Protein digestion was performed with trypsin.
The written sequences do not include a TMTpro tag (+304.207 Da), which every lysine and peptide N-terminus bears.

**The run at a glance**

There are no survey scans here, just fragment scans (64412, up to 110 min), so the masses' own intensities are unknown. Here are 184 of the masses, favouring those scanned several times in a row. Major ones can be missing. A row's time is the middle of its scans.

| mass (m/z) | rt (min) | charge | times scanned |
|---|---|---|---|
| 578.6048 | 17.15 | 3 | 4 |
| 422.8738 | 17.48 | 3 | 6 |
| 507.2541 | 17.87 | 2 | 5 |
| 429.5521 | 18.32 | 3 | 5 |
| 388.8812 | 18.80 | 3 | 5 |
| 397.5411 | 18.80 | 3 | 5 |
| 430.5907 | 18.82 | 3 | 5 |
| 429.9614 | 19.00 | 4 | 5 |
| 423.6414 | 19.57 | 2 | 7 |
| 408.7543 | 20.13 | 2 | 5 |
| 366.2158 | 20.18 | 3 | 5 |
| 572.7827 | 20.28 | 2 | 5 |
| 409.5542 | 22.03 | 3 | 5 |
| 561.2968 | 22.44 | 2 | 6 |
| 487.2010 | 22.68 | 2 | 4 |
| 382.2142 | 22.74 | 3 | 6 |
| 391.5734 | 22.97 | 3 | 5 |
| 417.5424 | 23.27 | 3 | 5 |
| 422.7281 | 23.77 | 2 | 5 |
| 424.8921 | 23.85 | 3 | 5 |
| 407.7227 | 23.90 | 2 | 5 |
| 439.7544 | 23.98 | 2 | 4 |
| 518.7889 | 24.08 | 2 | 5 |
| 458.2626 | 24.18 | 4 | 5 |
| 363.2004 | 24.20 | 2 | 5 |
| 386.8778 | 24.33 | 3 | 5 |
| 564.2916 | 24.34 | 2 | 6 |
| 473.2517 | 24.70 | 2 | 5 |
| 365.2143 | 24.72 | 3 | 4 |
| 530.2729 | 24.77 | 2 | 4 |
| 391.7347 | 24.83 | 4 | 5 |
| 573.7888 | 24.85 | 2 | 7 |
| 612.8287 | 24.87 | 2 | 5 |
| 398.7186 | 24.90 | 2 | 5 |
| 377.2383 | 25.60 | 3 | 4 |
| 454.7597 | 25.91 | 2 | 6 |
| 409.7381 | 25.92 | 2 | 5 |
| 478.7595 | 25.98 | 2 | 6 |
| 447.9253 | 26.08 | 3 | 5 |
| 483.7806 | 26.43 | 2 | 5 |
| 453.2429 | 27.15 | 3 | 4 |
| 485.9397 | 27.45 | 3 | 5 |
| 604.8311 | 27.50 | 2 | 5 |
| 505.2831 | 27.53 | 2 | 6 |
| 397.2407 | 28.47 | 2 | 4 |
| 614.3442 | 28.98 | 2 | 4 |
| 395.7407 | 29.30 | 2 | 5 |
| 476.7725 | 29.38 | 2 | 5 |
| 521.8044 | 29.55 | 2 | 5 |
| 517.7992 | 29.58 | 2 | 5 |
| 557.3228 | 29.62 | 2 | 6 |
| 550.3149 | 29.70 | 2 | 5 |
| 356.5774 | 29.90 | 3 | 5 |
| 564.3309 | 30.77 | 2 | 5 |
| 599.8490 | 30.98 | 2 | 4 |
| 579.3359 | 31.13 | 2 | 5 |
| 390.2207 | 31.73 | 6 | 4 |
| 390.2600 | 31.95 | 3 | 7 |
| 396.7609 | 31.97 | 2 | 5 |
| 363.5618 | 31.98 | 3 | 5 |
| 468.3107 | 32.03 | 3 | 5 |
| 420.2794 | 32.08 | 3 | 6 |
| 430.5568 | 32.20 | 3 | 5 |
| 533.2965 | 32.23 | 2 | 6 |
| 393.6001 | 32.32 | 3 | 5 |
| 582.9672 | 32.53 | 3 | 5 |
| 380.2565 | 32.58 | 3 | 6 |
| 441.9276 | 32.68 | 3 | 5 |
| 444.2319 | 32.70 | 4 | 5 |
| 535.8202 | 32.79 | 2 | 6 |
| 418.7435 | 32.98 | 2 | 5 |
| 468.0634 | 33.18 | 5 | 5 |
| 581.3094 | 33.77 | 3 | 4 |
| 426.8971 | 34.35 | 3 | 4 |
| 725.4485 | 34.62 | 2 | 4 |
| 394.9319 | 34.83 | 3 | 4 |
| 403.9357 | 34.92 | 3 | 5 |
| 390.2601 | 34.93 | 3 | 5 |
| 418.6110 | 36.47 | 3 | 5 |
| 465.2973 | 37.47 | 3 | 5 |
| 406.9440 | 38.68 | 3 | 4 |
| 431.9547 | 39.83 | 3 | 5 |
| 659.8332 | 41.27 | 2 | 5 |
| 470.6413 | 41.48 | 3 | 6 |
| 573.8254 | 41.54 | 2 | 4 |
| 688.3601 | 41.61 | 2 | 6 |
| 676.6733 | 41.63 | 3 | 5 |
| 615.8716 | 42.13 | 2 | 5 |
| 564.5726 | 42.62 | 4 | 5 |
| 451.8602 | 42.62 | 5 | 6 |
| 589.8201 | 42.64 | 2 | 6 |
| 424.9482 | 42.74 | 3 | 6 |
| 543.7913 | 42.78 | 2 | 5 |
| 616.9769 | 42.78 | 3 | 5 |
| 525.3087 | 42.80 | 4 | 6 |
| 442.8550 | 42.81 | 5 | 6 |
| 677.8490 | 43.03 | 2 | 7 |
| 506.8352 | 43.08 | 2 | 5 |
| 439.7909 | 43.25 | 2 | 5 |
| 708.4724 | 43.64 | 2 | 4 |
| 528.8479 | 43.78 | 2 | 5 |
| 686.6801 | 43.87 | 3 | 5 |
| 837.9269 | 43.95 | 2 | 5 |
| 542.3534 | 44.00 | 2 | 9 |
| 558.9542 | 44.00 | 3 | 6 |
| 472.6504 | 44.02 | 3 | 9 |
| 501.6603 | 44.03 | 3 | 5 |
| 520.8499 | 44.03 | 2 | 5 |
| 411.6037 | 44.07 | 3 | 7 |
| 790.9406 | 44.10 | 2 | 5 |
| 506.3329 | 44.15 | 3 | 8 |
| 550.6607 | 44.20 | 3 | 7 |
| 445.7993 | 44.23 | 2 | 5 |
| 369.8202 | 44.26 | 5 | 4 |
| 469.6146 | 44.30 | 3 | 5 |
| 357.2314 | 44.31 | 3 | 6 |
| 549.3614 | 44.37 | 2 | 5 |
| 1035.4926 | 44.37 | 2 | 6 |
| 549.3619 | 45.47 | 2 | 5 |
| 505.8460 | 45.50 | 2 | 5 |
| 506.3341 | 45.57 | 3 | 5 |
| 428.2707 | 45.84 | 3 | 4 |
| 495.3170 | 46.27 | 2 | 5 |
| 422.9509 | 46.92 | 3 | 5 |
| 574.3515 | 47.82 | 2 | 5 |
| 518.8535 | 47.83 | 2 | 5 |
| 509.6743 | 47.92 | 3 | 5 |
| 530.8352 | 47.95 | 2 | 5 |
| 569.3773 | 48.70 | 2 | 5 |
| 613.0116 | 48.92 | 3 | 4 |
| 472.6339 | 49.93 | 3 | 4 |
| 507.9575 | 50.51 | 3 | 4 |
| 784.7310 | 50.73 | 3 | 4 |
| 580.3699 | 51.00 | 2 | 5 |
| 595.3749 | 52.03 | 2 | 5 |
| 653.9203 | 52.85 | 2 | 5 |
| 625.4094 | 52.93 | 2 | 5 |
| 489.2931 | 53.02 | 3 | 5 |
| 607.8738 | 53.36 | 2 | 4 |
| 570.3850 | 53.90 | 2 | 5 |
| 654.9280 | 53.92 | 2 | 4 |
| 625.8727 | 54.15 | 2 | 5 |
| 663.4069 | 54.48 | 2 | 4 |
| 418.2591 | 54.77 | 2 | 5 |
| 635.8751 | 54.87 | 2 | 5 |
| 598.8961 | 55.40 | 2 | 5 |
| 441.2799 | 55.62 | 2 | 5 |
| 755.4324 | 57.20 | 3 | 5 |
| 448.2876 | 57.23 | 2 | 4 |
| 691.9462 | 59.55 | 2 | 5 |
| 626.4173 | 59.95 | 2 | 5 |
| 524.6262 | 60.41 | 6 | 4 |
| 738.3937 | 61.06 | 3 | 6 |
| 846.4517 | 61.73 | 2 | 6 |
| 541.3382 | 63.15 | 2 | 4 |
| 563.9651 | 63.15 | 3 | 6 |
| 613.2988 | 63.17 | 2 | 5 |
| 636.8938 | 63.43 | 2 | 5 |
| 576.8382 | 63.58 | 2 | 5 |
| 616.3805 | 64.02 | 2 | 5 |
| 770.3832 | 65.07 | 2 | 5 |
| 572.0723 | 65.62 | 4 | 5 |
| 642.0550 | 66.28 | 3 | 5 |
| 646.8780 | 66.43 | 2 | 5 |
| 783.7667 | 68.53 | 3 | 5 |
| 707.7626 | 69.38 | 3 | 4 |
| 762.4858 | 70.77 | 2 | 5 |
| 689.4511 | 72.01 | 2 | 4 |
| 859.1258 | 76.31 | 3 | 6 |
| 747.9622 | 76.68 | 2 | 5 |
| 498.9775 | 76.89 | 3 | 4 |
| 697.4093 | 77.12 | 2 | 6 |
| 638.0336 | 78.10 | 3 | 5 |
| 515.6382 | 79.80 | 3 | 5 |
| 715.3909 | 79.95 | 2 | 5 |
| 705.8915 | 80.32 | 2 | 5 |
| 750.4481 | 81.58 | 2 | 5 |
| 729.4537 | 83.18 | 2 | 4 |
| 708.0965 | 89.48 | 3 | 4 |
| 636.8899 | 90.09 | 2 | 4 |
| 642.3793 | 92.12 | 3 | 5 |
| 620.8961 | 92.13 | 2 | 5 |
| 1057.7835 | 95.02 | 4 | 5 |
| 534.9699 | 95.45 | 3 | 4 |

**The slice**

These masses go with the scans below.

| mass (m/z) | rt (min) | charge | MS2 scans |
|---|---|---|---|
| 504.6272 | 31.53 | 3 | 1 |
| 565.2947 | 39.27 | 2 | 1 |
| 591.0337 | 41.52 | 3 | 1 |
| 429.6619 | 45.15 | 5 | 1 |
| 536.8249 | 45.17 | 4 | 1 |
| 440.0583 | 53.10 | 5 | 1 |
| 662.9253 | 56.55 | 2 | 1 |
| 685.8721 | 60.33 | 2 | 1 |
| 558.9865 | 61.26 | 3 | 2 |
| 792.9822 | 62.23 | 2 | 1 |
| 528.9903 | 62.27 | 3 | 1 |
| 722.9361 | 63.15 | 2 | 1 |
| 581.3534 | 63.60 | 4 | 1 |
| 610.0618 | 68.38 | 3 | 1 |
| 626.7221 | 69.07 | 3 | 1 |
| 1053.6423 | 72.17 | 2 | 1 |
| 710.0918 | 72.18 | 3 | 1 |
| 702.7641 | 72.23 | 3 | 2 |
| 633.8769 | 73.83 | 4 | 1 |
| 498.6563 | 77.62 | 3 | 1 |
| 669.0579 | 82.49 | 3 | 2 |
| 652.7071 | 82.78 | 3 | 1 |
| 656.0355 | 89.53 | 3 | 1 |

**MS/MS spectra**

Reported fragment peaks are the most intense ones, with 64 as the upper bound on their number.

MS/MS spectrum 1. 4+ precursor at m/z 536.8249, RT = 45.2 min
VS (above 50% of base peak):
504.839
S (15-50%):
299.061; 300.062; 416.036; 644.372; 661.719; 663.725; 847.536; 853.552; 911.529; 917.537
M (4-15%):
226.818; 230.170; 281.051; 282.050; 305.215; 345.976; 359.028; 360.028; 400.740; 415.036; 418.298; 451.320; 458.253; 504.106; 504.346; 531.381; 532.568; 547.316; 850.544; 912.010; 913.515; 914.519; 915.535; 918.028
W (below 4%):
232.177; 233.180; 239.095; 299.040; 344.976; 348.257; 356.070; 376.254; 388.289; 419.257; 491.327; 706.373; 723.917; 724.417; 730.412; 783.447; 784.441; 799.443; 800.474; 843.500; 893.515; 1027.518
Fragment assignments:
305.22 cleaved tag
400.74 y7^2+
418.30 b1
458.25 y8^2+
531.38 b2
532.57 prec-NH3^4+
547.32 y5
644.37 y6
730.41 y10-NH3^2+
783.45 y7-NH3
800.47 y7
1027.52 y9-NH3
Best match: ILHKEDRPLTASR
Estimated probability: 0.90
Also possible: nothing close

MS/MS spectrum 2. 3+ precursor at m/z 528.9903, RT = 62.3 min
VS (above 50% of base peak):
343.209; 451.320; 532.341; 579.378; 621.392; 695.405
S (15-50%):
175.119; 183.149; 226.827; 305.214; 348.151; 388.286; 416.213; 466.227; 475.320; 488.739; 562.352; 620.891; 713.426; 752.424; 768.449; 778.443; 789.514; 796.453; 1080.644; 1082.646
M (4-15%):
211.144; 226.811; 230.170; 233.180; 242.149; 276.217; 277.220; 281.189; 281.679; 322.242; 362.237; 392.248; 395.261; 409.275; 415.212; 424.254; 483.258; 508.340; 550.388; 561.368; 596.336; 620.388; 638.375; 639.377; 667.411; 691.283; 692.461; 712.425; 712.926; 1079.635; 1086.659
Fragment assignments:
281.68 y2-NH3^2+
305.21 cleaved tag
362.24 b1
395.26 y4^2+
451.32 y1
475.32 b2
532.34 b3
561.37 y2-H2O
562.35 y2-NH3
579.38 y2
667.41 a4
692.46 y3
695.41 b4
778.44 b5-H2O
789.51 y4
796.45 b5
Best match: GLGYTPIQK
Estimated probability: 0.99
Also possible: nothing close

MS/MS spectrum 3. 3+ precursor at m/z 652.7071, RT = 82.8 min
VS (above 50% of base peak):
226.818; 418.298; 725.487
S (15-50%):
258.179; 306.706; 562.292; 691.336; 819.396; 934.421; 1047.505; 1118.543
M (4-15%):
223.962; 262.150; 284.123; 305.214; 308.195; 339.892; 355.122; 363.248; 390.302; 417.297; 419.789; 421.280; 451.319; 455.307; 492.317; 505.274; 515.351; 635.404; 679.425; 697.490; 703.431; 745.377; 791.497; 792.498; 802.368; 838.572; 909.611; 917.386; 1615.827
Fragment assignments:
262.15 y2
305.21 cleaved tag
308.20 internal-PPL
390.30 a1
418.30 b1
421.28 internal-PPLI
492.32 internal-PPLIA
505.27 y5
515.35 b2
562.29 y6
691.34 y7
697.49 a4
725.49 b4
802.37 y8-NH3
819.40 y8
838.57 b5
909.61 b6
917.39 y9-NH3
934.42 y9
1047.51 y10
1118.54 y11
Best match: LPPLIAIDQEGGSVSR
Estimated probability: 0.99
Also possible: nothing close

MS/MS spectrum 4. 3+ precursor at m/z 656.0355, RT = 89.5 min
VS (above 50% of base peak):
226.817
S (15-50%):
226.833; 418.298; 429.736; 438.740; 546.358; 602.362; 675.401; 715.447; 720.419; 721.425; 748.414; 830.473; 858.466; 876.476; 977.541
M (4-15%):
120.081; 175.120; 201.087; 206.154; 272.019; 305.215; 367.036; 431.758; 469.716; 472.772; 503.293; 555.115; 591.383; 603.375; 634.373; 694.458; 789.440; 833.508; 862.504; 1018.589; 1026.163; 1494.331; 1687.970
Fragment assignments:
120.08 Imm-F
175.12 y1
305.22 cleaved tag
418.30 b1
503.29 y4
546.36 b2
602.36 y5
675.40 b3
715.45 y6
789.44 b4
830.47 y7
858.47 b5-H2O
876.48 b5
977.54 y8
Best match: LQENSLFDIVNTIR
Estimated probability: 0.99
Also possible: nothing close

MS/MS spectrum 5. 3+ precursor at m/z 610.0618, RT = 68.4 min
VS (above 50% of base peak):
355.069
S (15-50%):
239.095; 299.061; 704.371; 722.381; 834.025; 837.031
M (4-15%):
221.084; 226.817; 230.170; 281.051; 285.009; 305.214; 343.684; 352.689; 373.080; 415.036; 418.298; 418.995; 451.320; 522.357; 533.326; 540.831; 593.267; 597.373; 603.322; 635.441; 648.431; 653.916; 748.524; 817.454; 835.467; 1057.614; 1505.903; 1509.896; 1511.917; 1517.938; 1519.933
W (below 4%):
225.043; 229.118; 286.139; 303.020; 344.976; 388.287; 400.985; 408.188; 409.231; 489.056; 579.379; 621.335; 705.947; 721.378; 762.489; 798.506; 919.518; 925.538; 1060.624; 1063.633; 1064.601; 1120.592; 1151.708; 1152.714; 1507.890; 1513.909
Fragment assignments:
305.21 cleaved tag
418.30 b1
451.32 y1
522.36 y2
533.33 b2
540.83 b4^2+
597.37 b5^2+
635.44 y3
648.43 y6^2+
653.92 b6^2+
705.95 y7^2+
748.52 y4
1063.63 b4-NH3
Best match: IDKDLLAK
Estimated probability: 0.90
Also possible: nothing close

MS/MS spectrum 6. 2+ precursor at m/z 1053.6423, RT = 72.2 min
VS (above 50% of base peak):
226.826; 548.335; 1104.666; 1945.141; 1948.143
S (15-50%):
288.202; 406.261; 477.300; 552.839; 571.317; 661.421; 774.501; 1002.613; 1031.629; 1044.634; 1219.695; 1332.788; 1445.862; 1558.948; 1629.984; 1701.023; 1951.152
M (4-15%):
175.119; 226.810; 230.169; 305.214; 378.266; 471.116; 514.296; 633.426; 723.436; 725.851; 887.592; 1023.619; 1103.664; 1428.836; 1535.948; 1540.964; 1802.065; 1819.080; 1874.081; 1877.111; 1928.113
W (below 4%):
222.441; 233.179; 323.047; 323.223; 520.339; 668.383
Fragment assignments:
175.12 y1
288.20 y2
305.21 cleaved tag
378.27 a1
406.26 b1
477.30 b2
514.30 y4
520.34 a3
548.34 b3
552.84 y7^2+
571.32 y5
633.43 a4
661.42 b4
723.44 y10^2+
774.50 b5
887.59 b6
1002.61 b7
1044.63 prec-H2O^2+
1103.66 b8
1104.67 y7
1219.70 y8
1332.79 y9
1428.84 y10-NH3
1445.86 y10
1535.95 b9
1558.95 y11
1629.98 y12
1701.02 y13
1802.07 b12-NH3
1819.08 b12
Best match: TAAILLDTKGPEIR
Estimated probability: 0.99
Also possible: nothing close

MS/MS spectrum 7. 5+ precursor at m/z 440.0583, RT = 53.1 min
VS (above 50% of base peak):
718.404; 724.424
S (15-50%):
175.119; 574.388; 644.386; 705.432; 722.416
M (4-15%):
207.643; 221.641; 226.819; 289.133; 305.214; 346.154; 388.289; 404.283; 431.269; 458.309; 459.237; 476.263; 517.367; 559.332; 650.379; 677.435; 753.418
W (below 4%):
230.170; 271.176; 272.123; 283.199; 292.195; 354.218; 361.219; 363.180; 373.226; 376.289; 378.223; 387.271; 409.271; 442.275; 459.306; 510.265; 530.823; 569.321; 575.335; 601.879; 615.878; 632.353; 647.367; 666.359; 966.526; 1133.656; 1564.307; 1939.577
Fragment assignments:
175.12 y1
221.64 b1^2+
271.18 y2-NH3
292.20 b2^3+
305.21 cleaved tag
354.22 b4^3+
373.23 b5^3+
387.27 y3
442.28 b1
458.31 y4
530.82 b4^2+
559.33 b5^2+
615.88 b6^2+
644.39 y5
966.53 y8
Best match: HKADGIGHQWAVLR
Estimated probability: 0.99
Also possible: nothing close

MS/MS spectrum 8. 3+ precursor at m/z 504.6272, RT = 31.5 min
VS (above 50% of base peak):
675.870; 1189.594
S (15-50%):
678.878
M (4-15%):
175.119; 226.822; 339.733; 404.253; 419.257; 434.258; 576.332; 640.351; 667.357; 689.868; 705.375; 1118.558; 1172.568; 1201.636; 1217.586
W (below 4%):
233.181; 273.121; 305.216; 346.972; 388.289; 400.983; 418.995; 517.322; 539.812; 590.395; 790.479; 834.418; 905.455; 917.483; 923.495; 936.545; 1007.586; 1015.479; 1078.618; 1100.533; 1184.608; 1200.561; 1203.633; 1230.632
Fragment assignments:
175.12 y1
305.22 cleaved tag
339.73 y3^2+
404.25 y4^2+
434.26 b1
539.81 y7^2+
576.33 b3
590.40 y2-NH3
705.38 b4
790.48 y4-NH3
834.42 b5
905.46 b6
936.55 y5
1007.59 y6
1078.62 y7
Best match: EAAEQ(deam)AKR
Estimated probability: 0.99
Also possible: nothing close

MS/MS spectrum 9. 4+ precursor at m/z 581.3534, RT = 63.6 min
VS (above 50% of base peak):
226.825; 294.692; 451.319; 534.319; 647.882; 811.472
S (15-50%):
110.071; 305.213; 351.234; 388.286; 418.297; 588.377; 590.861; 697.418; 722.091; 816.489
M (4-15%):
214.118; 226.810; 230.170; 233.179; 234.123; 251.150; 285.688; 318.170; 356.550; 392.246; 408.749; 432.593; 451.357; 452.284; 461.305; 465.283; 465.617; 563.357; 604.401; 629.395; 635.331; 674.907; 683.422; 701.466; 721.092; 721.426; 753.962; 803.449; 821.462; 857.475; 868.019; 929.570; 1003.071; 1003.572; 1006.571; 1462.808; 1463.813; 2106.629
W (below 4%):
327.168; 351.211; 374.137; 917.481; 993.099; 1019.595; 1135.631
Fragment assignments:
110.07 Imm-H
214.12 internal-NV
251.15 internal-LH
294.69 y2^2+
305.21 cleaved tag
351.23 y3^2+
392.25 b1
408.75 y4^2+
451.32 y1
534.32 b4^2+
563.36 y9^3+
588.38 y2
590.86 b5^2+
635.33 b3
647.88 b6^2+
697.42 b7^2+
701.47 y3
753.96 b8^2+
811.47 b9^2+
816.49 y4
868.02 b10^2+
929.57 y5
Best match: SENKLNVIDLHK
Estimated probability: 0.99
Also possible: nothing close

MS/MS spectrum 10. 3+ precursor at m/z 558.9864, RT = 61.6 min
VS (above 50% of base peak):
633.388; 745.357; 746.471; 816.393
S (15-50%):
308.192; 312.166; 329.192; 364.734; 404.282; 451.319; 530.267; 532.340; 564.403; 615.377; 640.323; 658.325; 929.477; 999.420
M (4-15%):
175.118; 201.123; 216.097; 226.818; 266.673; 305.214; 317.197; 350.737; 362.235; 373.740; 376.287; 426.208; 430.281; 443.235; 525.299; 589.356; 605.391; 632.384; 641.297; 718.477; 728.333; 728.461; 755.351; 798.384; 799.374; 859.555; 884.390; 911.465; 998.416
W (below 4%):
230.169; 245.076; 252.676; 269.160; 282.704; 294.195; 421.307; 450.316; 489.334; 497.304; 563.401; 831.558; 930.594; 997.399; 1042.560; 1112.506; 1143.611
Fragment assignments:
175.12 y1
216.10 internal-SQ
305.21 cleaved tag
312.17 y3-NH3
329.19 y3
376.29 a1
404.28 b1
426.21 y4-NH3
443.24 y4
530.27 y5
532.34 b2
605.39 a3
615.38 b3-H2O
633.39 b3
641.30 y6-NH3
658.33 y6
718.48 a4
728.33 y7-NH3
728.46 b4-H2O
745.36 y7
746.47 b4
798.38 y8-H2O
799.37 y8-NH3
816.39 y8
831.56 a5
859.56 b5
911.47 y9-H2O
929.48 y9
930.59 b6
1042.56 y10
1143.61 y11
Best match: VQTLLASQSNPGR
Estimated probability: 0.99
Also possible: nothing close

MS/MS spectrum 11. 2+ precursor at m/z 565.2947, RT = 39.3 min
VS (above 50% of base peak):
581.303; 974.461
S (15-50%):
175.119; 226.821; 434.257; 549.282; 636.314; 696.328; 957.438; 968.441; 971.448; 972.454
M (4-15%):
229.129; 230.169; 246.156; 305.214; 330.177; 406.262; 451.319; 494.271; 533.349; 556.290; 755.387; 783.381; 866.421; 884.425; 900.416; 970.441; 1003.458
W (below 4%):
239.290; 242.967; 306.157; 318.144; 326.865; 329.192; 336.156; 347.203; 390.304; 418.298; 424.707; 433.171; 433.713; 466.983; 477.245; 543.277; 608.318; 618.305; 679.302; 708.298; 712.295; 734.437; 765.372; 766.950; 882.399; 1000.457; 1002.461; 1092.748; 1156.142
Fragment assignments:
175.12 y1
229.13 y2-NH3
246.16 y2
305.21 cleaved tag
318.14 internal-SFT-H2O
329.19 y3-H2O
330.18 y3-NH3
336.16 internal-SFT
347.20 y3
406.26 a1
434.26 b1
477.25 y4-NH3
494.27 y4
549.28 b2
556.29 prec-H2O^2+
581.30 y5
608.32 a3
618.31 b3-H2O
636.31 b3
679.30 y6-NH3
696.33 y6
755.39 a4
765.37 b4-H2O
783.38 b4
866.42 b5-H2O
884.43 b5
Best match: EDSFTAR
Estimated probability: 0.99
Also possible: nothing close

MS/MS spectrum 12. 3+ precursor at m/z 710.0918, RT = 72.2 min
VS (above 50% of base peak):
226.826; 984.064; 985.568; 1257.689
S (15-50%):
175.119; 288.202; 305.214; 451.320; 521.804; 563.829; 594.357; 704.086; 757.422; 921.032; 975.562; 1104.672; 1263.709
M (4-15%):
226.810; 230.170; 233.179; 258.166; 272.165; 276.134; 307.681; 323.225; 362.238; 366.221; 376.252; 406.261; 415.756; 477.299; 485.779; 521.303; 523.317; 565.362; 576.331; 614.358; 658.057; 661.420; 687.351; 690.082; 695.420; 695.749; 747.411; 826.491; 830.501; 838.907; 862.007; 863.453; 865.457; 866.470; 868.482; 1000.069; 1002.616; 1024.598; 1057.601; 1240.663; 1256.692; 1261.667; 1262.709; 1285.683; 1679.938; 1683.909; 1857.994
Fragment assignments:
175.12 y1
288.20 y2
305.21 cleaved tag
406.26 b1
477.30 b2
563.83 y7^2+
661.42 b4
704.09 prec-H2O^3+
826.49 y12^2+
862.01 y13^2+
921.03 b12^2+
1002.62 b7
Best match: TAAILLDTKGPEIR, carrying a sodium ion in place of a proton (+21.982 Da) at an undetermined site
Estimated probability: 0.40
Also possible: nothing close

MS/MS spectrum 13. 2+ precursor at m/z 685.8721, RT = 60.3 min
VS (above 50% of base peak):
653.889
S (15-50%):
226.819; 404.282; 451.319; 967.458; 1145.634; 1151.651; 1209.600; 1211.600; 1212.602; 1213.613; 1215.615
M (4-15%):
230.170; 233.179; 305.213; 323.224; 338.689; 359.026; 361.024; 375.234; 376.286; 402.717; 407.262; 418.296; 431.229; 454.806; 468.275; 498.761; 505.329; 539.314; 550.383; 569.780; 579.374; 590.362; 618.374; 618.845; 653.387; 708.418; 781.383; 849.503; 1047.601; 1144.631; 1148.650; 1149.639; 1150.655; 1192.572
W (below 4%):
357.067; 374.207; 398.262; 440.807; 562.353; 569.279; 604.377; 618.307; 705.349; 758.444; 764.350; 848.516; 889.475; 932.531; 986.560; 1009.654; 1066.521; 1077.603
Fragment assignments:
305.21 cleaved tag
376.29 a1
404.28 b1
590.36 b2
758.44 b4
764.35 y7-NH3
781.38 y7
967.46 y8
Best match: VWPASSYTR
Estimated probability: 0.70
Also possible: nothing close

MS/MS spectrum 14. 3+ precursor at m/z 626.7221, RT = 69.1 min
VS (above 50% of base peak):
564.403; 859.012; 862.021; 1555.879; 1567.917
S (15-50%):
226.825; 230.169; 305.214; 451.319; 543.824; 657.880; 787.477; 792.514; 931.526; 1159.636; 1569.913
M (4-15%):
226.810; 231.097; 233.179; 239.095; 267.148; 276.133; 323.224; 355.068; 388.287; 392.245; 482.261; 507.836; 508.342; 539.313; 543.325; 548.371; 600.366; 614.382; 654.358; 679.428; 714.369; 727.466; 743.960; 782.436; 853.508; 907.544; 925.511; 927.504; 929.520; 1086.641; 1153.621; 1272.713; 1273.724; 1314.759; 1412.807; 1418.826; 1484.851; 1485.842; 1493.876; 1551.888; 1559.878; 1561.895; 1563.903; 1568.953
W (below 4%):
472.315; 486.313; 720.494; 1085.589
Fragment assignments:
305.21 cleaved tag
392.25 b1
451.32 y1
486.31 b3^2+
539.31 b2
543.82 b4^2+
564.40 y2
600.37 b5^2+
657.88 b6^2+
679.43 y3
743.96 y7^2+
792.51 y4
907.54 y5
1086.64 b4
1314.76 b6
Best match: SFKDLDLK
Estimated probability: 0.99
Also possible: nothing close

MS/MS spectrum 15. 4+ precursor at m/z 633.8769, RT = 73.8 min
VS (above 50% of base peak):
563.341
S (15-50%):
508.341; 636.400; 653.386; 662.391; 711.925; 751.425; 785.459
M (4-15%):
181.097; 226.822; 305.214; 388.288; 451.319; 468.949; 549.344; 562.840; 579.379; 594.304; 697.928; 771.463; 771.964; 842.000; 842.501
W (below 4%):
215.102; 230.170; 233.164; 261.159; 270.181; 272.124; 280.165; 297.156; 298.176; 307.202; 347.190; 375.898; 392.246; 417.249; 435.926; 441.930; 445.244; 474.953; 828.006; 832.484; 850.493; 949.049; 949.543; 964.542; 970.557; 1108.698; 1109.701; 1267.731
Fragment assignments:
215.10 internal-DV
233.16 internal-FL-CO
261.16 internal-FL
272.12 internal-VDG
280.17 internal-PTV-H2O
298.18 internal-PTV
305.21 cleaved tag
392.25 b1
445.24 internal-PTVF
451.32 y1
508.34 y2
563.34 b5^2+
579.38 y3
594.30 b3
636.40 y4
653.39 b7-H2O^2+
662.39 b7^2+
711.93 b8^2+
751.43 y5
785.46 b9^2+
832.48 y6-H2O
842.00 b10^2+
842.50 b10^2+ 13C
850.49 y6
949.05 b12^2+
949.54 b12^2+ 13C
Best match: SSDVKPTVFLVDGAGK
Estimated probability: 0.99
Also possible: nothing close

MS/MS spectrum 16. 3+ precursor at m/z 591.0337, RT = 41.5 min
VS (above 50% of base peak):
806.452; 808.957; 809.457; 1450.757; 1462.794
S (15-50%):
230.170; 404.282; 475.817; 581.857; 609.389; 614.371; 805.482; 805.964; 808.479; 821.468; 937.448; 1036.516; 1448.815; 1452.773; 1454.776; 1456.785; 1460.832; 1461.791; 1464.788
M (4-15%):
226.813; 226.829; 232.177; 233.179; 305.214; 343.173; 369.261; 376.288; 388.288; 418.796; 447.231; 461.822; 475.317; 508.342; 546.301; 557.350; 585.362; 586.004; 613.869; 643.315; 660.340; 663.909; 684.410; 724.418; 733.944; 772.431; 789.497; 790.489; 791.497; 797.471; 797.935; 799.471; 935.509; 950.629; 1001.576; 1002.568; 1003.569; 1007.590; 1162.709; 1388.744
Fragment assignments:
305.21 cleaved tag
376.29 a1
404.28 b1
418.80 b2^2+
475.82 b3^2+
508.34 y2
581.86 b5^2+
585.36 prec-NH3^3+
609.39 y3
684.41 y7^2+
724.42 y4
821.47 y5
935.51 y6
950.63 b3
1162.71 b5
Best match: VKNPN(deam)TGK
Estimated probability: 0.99
Also possible: nothing close

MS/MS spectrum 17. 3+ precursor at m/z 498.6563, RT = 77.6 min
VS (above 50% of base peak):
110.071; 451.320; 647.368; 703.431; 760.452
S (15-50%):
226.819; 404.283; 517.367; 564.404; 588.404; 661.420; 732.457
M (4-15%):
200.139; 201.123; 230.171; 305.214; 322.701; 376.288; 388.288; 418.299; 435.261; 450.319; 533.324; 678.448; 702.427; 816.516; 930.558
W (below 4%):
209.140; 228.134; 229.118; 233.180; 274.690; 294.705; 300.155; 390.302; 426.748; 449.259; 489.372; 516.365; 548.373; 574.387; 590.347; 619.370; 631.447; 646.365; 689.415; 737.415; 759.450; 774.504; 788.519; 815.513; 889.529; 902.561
Fragment assignments:
200.14 internal-LN-CO
201.12 internal-DL-CO
228.13 internal-LN
229.12 internal-DL
300.16 internal-IAD
305.21 cleaved tag
376.29 a1
404.28 b1
451.32 y1
489.37 a2
517.37 b2
564.40 y2
588.40 b3
661.42 y3-NH3
678.45 y3
703.43 b4
774.50 y4-NH3
788.52 a5
816.52 b5
889.53 y5-NH3
902.56 a6
930.56 b6
Best match: VIADLNLK
Estimated probability: 0.99
Also possible: nothing close

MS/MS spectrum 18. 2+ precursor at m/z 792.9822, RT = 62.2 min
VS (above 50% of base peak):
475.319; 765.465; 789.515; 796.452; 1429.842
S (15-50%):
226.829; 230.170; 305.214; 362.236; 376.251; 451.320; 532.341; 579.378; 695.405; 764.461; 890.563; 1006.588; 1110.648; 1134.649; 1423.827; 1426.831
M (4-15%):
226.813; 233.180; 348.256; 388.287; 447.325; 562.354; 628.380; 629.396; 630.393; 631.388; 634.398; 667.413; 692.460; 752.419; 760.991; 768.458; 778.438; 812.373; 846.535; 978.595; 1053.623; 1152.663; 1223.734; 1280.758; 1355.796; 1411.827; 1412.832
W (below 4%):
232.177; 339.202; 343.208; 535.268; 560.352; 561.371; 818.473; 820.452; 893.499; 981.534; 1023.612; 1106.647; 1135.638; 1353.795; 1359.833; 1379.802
The same neutral mass as scan 2, in a different charge state and at about the same time. The peaks in common include scan 2's b2, b3, b4, b5, y1, y2, y3 and y4.
Fragment assignments:
305.21 cleaved tag
339.20 internal-PIQ
362.24 b1
447.33 a2
451.32 y1
475.32 b2
532.34 b3
561.37 y2-H2O
562.35 y2-NH3
579.38 y2
667.41 a4
692.46 y3
695.41 b4
768.46 a5
778.44 b5-H2O
789.52 y4
796.45 b5
890.56 y5
893.50 b6
978.60 a7
1006.59 b7
1053.62 y6
1106.65 a8
1110.65 y7
1134.65 b8
1223.73 y8
Best match: GLGYTPIQK
Estimated probability: 0.99
Also possible: nothing close

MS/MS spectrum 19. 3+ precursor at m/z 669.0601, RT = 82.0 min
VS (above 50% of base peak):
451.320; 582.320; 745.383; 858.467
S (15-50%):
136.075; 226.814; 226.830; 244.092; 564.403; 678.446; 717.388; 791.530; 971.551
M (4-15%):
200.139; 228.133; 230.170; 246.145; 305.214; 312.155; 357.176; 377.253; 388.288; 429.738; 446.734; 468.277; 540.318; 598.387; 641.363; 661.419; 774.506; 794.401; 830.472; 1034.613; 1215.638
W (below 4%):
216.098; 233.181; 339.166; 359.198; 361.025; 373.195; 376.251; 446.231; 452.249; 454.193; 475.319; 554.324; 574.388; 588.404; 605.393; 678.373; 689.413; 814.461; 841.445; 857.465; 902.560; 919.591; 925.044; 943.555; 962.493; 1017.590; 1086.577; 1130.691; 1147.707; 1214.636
Fragment assignments:
136.08 Imm-Y
200.14 internal-LN-CO
216.10 internal-N(deam)Q-CO
228.13 internal-LN
244.09 internal-N(deam)Q
305.21 cleaved tag
357.18 internal-IN(deam)Q
451.32 y1
468.28 b1
554.32 a2
564.40 y2
582.32 b2
661.42 y3-NH3
678.45 y3
717.39 a3
745.38 b3
774.51 y4-NH3
791.53 y4
830.47 a4
841.45 b4-NH3
858.47 b4
902.56 y5-NH3
919.59 y5
943.56 a5
971.55 b5
1017.59 y6-NH3
1034.61 y6
1086.58 b6
1147.71 y7
1214.64 b7
Best match: YNYLIN(deam)QLNIK
Estimated probability: 0.98
Also possible: nothing close

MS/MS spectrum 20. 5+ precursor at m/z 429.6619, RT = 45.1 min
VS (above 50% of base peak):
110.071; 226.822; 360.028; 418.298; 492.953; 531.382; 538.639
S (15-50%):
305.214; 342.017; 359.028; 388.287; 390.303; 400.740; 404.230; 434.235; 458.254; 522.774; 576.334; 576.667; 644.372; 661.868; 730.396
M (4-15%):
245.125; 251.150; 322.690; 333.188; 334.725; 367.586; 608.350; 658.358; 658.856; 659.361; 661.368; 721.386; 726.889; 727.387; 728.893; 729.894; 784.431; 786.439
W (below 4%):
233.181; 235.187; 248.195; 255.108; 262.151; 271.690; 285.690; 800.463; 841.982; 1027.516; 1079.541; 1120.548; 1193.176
The same neutral mass as scan 1, in a different charge state and at about the same time. The peaks in common include that scan's b1, b2, y6, y7^2+ and y8^2+.
Fragment assignments:
110.07 Imm-H
245.13 y2-NH3
251.15 internal-LH
262.15 y2
305.21 cleaved tag
322.69 y6^2+
333.19 y3
334.73 b3^2+
367.59 b4^3+
390.30 a1
400.74 y7^2+
418.30 b1
434.24 y4
458.25 y8^2+
492.95 y10^3+
522.77 y9^2+
531.38 b2
538.64 y11^3+
576.33 y12^3+
576.67 y12^3+ 13C
644.37 y6
1027.52 y9-NH3
Best match: ILHKEDRPLTASR
Estimated probability: 0.99
Also possible: nothing close

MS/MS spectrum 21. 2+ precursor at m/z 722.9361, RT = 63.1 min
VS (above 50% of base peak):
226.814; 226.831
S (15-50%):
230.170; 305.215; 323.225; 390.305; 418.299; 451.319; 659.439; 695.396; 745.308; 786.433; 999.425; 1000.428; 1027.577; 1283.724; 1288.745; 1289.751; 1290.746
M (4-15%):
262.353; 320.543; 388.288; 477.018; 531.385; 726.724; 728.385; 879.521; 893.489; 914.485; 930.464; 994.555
Fragment assignments:
305.22 cleaved tag
390.31 a1
418.30 b1
451.32 y1
531.39 b2
659.44 b3
786.43 y4
879.52 b5
914.49 y5
994.56 b6
1027.58 y6
Best match: ILQGYDK
Estimated probability: 0.75
Also possible: nothing close

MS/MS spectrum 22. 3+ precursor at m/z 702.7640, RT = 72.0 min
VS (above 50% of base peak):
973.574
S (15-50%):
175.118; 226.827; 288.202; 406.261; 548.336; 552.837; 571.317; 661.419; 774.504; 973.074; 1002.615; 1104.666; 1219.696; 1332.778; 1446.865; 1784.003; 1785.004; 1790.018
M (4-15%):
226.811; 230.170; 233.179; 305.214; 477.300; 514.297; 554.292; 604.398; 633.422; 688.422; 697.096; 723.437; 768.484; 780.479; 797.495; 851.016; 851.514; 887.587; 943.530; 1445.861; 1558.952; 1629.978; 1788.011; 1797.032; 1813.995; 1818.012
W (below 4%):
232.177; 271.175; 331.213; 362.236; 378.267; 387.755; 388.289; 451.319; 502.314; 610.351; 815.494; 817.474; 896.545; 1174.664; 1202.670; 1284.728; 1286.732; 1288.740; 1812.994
Same neutral mass as scan 6, at another charge and at about the same time. Shared peaks include that scan's y7, y7^2+, y8, y9, y10, y10^2+, y11 and y12.
Fragment assignments:
175.12 y1
271.18 y2-NH3
288.20 y2
305.21 cleaved tag
378.27 a1
406.26 b1
477.30 b2
502.31 y6^2+
514.30 y4
548.34 b3
552.84 y7^2+
554.29 y5-NH3
571.32 y5
610.35 y8^2+
633.42 a4
661.42 b4
723.44 y10^2+
768.48 b9^2+
774.50 b5
815.49 y12^2+
851.02 y13^2+
851.51 y13^2+ 13C
887.59 b6
1002.62 b7
1104.67 y7
1202.67 y8-NH3
1219.70 y8
1332.78 y9
1445.86 y10
1446.87 y10 13C
1558.95 y11
1629.98 y12
Best match: TAAILLDTKGPEIR
Estimated probability: 0.99
Also possible: nothing close

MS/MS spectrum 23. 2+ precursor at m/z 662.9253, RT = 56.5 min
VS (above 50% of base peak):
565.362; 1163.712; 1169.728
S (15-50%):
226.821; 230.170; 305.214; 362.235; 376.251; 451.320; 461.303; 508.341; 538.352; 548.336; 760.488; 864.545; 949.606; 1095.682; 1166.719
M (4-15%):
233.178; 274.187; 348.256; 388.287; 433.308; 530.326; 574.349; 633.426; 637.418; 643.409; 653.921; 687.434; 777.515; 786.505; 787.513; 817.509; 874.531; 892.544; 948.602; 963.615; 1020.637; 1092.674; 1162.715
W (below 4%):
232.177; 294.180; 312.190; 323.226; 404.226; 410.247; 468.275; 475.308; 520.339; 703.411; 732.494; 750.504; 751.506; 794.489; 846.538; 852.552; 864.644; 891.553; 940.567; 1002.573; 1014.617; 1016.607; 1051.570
Fragment assignments:
305.21 cleaved tag
362.24 b1
433.31 a2
451.32 y1
461.30 b2
508.34 y2
520.34 a3
530.33 b3-H2O
548.34 b3
565.36 y3
643.41 b4-H2O
653.92 prec-H2O^2+
732.49 a5
760.49 b5
777.52 y5
817.51 b6
846.54 y6-H2O
864.55 y6
874.53 b7
963.62 y7
Best match: GVSIVGGK
Estimated probability: 0.99
Also possible: nothing close
Probable second peptide in the scan: APTLVSK, 2+, precursor 662.43. Ions: y2 538.35, b3 574.35, y3 637.42, b4 687.43, y4 750.50, b5 786.51, y6 948.60

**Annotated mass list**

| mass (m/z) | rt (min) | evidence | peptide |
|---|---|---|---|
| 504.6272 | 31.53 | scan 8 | EAAEQ(deam)AKR |
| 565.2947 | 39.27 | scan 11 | EDSFTAR |
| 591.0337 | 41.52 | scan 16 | VKNPN(deam)TGK |
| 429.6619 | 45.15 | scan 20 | ILHKEDRPLTASR |
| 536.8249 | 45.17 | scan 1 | ILHKEDRPLTASR |
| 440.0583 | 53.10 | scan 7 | HKADGIGHQWAVLR |
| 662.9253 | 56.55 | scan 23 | GVSIVGGK |
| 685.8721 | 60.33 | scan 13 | VWPASSYTR (uncertain) |
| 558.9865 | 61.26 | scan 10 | VQTLLASQSNPGR |
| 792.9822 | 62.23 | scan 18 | GLGYTPIQK |
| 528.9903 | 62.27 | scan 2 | GLGYTPIQK |
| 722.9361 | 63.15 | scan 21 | ILQGYDK (uncertain) |
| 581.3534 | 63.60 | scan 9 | SENKLNVIDLHK |
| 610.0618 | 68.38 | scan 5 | IDKDLLAK |
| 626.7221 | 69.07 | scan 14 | SFKDLDLK |
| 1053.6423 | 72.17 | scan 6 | TAAILLDTKGPEIR |
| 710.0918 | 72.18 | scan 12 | TAAILLDTKGPEIR and a sodium ion in place of a proton (+21.982 Da), position not fixed by the fragments (only a guess) |
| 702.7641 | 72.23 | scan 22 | TAAILLDTKGPEIR |
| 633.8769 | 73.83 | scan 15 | SSDVKPTVFLVDGAGK |
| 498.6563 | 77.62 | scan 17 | VIADLNLK |
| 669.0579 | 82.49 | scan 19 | YNYLIN(deam)QLNIK |
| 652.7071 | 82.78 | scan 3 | LPPLIAIDQEGGSVSR |
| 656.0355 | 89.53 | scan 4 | LQENSLFDIVNTIR |